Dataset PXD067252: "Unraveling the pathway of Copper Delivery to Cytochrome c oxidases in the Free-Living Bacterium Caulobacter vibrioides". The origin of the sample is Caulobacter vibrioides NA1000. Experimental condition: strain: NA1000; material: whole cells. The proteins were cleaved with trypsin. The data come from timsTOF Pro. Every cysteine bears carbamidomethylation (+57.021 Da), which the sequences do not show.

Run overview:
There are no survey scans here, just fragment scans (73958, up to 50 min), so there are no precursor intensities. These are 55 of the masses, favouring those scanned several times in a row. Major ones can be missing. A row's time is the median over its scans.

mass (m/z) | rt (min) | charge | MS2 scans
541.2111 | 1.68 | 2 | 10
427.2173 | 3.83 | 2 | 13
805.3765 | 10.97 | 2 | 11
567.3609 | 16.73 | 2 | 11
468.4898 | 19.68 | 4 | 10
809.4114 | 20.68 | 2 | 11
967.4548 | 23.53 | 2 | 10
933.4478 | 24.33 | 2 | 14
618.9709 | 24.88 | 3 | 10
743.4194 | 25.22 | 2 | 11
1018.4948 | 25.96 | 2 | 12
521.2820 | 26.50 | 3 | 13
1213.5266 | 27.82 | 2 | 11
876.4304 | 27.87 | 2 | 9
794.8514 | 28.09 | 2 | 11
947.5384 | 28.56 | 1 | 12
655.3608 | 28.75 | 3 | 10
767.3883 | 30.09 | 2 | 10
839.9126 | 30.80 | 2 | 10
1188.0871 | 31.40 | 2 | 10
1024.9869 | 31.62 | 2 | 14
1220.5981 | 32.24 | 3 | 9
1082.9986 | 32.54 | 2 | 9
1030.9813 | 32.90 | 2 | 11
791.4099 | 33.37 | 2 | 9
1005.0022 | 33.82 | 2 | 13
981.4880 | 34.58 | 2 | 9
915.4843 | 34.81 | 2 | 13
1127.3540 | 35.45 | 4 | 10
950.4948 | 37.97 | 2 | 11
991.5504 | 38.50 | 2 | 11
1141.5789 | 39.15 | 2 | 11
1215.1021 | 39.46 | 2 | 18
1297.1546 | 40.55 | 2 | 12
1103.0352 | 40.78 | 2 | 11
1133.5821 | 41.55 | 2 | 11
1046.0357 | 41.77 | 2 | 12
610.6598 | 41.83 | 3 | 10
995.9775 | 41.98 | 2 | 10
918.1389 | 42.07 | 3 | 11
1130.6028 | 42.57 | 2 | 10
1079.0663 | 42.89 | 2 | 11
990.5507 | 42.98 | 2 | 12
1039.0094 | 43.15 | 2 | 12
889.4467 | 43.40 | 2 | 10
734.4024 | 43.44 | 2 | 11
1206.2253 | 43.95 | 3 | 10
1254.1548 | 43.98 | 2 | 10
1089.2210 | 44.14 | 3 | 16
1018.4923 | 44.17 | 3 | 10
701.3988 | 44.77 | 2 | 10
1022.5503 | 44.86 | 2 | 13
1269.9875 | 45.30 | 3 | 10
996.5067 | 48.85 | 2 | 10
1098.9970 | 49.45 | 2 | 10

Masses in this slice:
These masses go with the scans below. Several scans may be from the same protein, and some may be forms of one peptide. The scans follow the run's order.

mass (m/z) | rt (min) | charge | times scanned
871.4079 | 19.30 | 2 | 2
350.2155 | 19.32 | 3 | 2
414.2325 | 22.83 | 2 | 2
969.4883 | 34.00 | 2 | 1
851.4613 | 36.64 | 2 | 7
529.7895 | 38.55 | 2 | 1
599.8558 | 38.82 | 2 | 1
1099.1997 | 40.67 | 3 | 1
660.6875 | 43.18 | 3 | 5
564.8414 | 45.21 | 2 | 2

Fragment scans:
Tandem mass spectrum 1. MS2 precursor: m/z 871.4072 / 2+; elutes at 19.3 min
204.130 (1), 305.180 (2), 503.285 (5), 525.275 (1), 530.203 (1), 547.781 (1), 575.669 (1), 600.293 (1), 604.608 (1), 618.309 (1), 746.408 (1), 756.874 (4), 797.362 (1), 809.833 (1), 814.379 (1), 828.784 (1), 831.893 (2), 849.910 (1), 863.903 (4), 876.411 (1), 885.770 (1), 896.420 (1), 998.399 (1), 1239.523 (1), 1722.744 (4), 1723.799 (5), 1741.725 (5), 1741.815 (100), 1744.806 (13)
Potential peptides:
#1 NDWNETHVKDPTTGK: probable, 90%
Assignments:
1741.815 → precursor
503.285 → y5
756.874 → y13^2+
305.180 → y3
814.379 → y14^2+
530.203 → b4
618.309 → y6
204.130 → y2
746.408 → y7
1239.523 → b10
600.293 → y6-18

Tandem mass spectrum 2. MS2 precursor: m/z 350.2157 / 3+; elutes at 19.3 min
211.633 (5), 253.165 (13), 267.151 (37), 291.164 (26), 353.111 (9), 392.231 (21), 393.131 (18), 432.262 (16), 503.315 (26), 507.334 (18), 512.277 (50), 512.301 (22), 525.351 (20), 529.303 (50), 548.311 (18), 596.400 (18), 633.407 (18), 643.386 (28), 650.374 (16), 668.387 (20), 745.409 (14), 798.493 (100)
Potential peptides:
#1 LHLRPVSAR: probable, 90%
Assignments:
798.493 → y7
529.303 → y5
512.277 → y5-17
503.315 → b4-17
668.387 → y6-17
432.262 → y4

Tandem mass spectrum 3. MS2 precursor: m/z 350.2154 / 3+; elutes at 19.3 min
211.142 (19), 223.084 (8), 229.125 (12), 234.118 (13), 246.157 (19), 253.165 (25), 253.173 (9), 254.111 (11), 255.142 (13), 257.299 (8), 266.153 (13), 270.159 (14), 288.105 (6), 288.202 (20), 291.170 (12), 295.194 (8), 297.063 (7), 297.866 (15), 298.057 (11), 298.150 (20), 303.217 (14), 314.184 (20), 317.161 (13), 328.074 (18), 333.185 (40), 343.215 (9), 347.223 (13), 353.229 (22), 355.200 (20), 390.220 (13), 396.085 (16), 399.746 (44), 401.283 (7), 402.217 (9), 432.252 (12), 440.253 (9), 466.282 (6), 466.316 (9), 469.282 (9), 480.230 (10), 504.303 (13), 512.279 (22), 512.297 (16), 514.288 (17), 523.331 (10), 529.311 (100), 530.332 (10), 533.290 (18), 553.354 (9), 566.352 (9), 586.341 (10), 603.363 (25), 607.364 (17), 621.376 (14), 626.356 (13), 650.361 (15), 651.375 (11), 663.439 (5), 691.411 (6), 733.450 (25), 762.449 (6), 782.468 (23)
Potential peptides:
#1 LHLRPVSAR: confident, 99%
Assignments:
529.311 → y5
399.746 → y7^2+
333.185 → y3
353.229 → int RPV
512.279 → y5-17
246.157 → y2
504.303 → int HLRP
432.252 → y4
343.215 → y6^2+

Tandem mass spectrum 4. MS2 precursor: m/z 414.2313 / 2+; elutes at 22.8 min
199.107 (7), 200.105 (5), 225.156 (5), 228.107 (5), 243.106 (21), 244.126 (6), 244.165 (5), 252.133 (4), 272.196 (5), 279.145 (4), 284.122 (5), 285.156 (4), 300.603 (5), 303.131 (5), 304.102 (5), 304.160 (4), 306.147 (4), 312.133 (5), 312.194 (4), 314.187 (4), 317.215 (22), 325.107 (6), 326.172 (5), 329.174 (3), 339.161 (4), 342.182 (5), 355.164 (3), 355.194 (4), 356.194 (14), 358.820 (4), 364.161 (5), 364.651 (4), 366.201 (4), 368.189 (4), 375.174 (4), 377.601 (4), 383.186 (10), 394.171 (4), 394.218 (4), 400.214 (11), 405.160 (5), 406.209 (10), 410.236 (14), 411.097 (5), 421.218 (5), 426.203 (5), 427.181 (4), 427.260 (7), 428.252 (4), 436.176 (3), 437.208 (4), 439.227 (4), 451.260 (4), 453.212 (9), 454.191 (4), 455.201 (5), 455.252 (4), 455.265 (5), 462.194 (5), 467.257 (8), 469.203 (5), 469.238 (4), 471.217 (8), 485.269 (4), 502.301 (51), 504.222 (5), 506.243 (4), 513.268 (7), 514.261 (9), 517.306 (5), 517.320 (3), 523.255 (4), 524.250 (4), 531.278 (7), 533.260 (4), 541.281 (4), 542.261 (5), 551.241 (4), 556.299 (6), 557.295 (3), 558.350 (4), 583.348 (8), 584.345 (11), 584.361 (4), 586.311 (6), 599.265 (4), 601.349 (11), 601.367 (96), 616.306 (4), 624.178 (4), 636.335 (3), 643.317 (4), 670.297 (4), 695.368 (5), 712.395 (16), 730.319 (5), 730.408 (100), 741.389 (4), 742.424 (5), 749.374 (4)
Potential peptides: unknown

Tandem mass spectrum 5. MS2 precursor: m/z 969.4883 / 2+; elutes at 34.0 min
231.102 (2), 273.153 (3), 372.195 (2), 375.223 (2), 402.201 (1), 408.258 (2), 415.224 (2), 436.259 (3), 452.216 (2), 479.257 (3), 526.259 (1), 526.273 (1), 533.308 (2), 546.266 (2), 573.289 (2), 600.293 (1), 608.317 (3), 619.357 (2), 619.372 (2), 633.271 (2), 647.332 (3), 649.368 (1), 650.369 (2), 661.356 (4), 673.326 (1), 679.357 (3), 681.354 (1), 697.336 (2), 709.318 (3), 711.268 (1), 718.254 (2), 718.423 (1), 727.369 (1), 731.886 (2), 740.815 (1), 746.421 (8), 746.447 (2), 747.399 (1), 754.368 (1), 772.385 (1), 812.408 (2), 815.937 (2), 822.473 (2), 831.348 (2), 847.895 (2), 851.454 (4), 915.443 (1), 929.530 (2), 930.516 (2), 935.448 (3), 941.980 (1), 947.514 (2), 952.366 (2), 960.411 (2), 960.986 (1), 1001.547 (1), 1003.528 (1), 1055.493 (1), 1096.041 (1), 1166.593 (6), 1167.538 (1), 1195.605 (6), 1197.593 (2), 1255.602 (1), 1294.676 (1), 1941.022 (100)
Potential peptides:
#1 TAQATAEVYGPGIAGGYGVR: probable, 90%
Assignments:
1166.593 → y12
679.357 → y7
935.448 → b9
273.153 → a3
608.317 → y6
673.326 → b7
754.368 → b8-18
772.385 → b8
960.986 → precursor-17^2+
526.259 → b6-18
1003.528 → y11

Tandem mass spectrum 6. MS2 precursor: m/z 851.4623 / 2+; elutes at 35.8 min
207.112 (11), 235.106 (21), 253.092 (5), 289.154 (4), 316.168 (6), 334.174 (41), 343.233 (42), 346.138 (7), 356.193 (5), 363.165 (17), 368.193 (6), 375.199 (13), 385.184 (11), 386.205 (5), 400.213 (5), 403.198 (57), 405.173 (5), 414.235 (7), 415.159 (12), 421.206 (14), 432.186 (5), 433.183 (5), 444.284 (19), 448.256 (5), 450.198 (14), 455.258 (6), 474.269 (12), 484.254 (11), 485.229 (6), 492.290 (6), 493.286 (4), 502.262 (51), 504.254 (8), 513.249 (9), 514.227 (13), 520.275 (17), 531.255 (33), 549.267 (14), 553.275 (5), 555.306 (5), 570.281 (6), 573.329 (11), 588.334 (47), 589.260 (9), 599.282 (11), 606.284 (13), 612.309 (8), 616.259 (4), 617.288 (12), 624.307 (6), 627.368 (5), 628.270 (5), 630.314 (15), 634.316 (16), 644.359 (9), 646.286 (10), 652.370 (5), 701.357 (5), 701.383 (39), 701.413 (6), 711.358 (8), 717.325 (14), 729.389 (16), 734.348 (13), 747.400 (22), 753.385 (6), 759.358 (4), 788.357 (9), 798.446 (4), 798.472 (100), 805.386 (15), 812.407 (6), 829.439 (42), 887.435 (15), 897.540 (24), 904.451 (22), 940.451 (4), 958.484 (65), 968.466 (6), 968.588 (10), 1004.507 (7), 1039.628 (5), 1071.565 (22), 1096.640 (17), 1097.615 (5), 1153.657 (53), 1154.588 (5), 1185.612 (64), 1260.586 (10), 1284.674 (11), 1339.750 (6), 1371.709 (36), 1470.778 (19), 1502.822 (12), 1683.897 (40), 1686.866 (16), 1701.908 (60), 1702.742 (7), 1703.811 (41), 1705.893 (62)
Potential peptides:
#1 QAYSVGGAAVPLPSASVK: confident, 99%
Assignments:
798.472 → y8
1701.908 → precursor
1153.657 → y13
588.334 → y6
531.255 → b5-18
897.540 → y9
904.451 → b10
363.165 → b3
1096.640 → y12
805.386 → b9
887.435 → b10-17
450.198 → b4
421.206 → int AYSV
717.325 → b8-17
549.267 → b5
734.348 → b8
606.284 → b6
1502.822 → y16
968.588 → y10
646.286 → b7-17
788.357 → b9-17
589.260 → b6-17
346.138 → b3-17
701.413 → y7
1339.750 → y15
432.186 → b4-18
1039.628 → y11

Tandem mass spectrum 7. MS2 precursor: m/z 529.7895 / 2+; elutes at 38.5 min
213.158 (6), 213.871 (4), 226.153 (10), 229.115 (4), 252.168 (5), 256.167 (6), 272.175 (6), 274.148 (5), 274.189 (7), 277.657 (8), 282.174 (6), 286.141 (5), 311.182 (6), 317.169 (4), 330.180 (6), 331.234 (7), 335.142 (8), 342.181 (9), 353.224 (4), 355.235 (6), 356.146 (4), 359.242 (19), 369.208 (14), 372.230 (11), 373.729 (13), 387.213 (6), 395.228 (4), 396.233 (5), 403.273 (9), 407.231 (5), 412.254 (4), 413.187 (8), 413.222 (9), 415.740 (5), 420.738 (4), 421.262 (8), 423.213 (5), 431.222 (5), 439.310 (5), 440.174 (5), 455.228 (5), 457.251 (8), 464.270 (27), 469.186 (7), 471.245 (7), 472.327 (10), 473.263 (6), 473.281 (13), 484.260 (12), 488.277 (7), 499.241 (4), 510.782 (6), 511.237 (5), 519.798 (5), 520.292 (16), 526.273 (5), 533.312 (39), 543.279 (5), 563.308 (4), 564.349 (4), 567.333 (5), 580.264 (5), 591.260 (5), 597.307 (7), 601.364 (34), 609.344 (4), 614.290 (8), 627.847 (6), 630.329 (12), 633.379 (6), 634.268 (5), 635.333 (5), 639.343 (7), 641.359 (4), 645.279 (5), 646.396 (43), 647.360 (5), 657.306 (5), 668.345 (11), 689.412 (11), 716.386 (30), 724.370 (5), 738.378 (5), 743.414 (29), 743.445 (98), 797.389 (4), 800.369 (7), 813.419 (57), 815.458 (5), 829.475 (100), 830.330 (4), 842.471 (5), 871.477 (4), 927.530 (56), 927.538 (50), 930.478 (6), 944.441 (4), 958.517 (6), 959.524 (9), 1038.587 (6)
Potential peptides:
#1 MPSPLMAALK: confident, 99%
Assignments:
743.445 → y7
927.530 → y9
646.396 → y6
533.312 → y5
464.270 → y9^2+
484.260 → int PLMAA
372.230 → y7^2+
413.222 → int PLMA
413.187 → b4
331.234 → y3
597.307 → int PSPLMA
256.167 → int AAL
407.231 → y8-17^2+
415.740 → y8^2+
526.273 → b5
657.306 → b6
395.228 → int PSPL
Probably co-isolated: VELDELLAR (2+, m/z 529.30): y3 359.242, y4 472.327, y5 601.364, y7 829.475, y8 958.517

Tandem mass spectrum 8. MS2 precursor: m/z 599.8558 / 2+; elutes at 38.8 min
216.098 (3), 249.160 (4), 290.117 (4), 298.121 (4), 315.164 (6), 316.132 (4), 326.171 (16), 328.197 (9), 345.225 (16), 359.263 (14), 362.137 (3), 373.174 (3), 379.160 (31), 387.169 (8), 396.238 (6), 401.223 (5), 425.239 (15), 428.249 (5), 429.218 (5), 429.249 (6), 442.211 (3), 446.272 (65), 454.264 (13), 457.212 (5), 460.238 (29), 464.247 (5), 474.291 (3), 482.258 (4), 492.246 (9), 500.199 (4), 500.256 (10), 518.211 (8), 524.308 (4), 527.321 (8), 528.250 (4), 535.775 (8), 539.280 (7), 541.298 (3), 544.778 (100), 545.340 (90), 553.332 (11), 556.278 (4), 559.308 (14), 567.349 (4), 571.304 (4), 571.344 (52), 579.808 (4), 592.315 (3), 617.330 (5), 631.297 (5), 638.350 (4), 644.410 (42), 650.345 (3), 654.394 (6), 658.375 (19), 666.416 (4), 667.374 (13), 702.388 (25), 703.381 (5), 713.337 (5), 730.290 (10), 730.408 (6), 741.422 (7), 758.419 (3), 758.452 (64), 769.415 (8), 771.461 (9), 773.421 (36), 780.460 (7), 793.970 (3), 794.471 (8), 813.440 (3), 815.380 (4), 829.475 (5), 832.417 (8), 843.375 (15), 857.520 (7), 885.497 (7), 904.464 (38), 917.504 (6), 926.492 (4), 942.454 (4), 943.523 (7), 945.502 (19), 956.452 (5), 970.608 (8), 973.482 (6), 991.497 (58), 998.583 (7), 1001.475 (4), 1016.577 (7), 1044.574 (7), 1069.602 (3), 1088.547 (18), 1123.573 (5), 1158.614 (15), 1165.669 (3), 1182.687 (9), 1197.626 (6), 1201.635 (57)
Potential peptides:
#1 LSLNIVVPTDK: probable, 90%
Assignments:
460.238 → y4
658.375 → y6
559.308 → y5
771.461 → y7
885.497 → y8
998.583 → y9
428.249 → b4
524.308 → b5-17
541.298 → y5-18

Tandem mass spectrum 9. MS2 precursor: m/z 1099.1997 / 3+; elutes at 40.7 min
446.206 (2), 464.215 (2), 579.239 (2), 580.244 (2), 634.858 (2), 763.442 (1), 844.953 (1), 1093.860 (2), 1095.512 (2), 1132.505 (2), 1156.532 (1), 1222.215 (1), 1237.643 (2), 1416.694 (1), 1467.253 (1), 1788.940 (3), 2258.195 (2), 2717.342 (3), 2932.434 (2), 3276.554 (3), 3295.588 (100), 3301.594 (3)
Potential peptides:
#1 SNYVDDEQSGELGLTYTRPLAPNWALETR: possible, 60%
Assignments:
3295.588 → precursor
2717.342 → y24
1788.940 → y15
2258.195 → y20
464.215 → b4
579.239 → b5
446.206 → b4-18
1416.694 → y25^2+

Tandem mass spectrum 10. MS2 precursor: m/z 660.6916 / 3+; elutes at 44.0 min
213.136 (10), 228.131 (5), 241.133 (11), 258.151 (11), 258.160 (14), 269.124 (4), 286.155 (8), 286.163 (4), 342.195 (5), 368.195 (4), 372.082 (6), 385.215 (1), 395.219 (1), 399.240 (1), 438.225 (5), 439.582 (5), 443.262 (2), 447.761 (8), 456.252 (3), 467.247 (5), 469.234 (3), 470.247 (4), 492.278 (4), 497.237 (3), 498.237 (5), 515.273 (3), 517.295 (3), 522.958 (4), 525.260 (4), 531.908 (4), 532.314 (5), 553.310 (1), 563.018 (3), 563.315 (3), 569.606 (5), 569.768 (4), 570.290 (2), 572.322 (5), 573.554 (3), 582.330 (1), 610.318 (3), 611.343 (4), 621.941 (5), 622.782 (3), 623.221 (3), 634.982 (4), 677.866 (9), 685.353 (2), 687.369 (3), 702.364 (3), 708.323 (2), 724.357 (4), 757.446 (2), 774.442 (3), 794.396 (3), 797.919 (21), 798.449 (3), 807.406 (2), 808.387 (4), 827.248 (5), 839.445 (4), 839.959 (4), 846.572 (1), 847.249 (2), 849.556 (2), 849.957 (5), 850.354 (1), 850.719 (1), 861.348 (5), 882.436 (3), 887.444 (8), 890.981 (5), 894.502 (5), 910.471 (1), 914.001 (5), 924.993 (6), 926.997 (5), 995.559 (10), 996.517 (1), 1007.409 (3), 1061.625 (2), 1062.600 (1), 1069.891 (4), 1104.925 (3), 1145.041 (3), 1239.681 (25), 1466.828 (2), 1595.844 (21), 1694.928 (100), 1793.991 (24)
Potential peptides:
#1 WVVELNPFTHQVELLR: confident, 99%
Assignments:
1694.928 → y14
1239.681 → y10
1793.991 → y15
1595.844 → y13
258.160 → a2
995.559 → y8
447.761 → y7^2+
286.155 → b2
894.502 → y7
839.445 → y14-17^2+
724.357 → b6-17
611.343 → y10-18^2+
563.315 → y9-17^2+
1466.828 → y12
757.446 → y6

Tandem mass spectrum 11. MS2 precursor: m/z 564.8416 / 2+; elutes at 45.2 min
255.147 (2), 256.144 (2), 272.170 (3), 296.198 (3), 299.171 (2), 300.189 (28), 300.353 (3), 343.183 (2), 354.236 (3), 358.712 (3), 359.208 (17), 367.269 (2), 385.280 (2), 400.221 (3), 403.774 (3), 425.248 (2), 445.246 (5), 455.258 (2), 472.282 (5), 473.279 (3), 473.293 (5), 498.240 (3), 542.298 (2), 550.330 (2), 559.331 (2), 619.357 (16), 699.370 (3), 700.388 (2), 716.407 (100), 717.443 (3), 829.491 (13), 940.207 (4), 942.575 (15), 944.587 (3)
Potential peptides: no confident match

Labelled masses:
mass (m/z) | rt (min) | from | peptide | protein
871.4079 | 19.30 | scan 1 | NDWNETHVKDPTTGK | TonB-dependent receptor protein (A0A0H3C698)
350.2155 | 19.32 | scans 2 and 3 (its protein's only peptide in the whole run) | LHLRPVSAR | brnT (rests on one peptide)
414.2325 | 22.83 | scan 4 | not assigned | -
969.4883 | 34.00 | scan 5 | TAQATAEVYGPGIAGGYGVR | Lipoprotein (A0A0H3CAA7)
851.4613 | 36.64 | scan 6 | QAYSVGGAAVPLPSASVK | TonB-dependent receptor protein (A0A0H3C698)
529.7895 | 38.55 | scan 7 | MPSPLMAALK | ABC-type polysaccharide/polyol phosphate export system, permease component (A0A0H3C603)
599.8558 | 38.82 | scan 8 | LSLNIVVPTDK | TonB-dependent receptor protein (A0A0H3C698)
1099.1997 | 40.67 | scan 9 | SNYVDDEQSGELGLTYTRPLAPNWALETR (uncertain) | TonB-dependent receptor protein (A0A0H3C698), if the peptide is right
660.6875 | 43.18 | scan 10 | WVVELNPFTHQVELLR | ABC-type polysaccharide/polyol phosphate export system, permease component (A0A0H3C603)
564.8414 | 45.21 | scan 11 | not assigned | -

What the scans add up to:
- Scans 1, 6 and 8: 3 peptides of TonB-dependent receptor protein (CCNA_00224, A0A0H3C698). These scans cover residues 356-373, 529-539 and 551-565 of its 681 residues. Scan 9 may belong here too.
- Scans 7 and 10: 2 peptides of ABC-type polysaccharide/polyol phosphate export system, permease component (CCNA_00671, A0A0H3C603). These scans cover residues 1-10 and 206-221 of its 263 residues.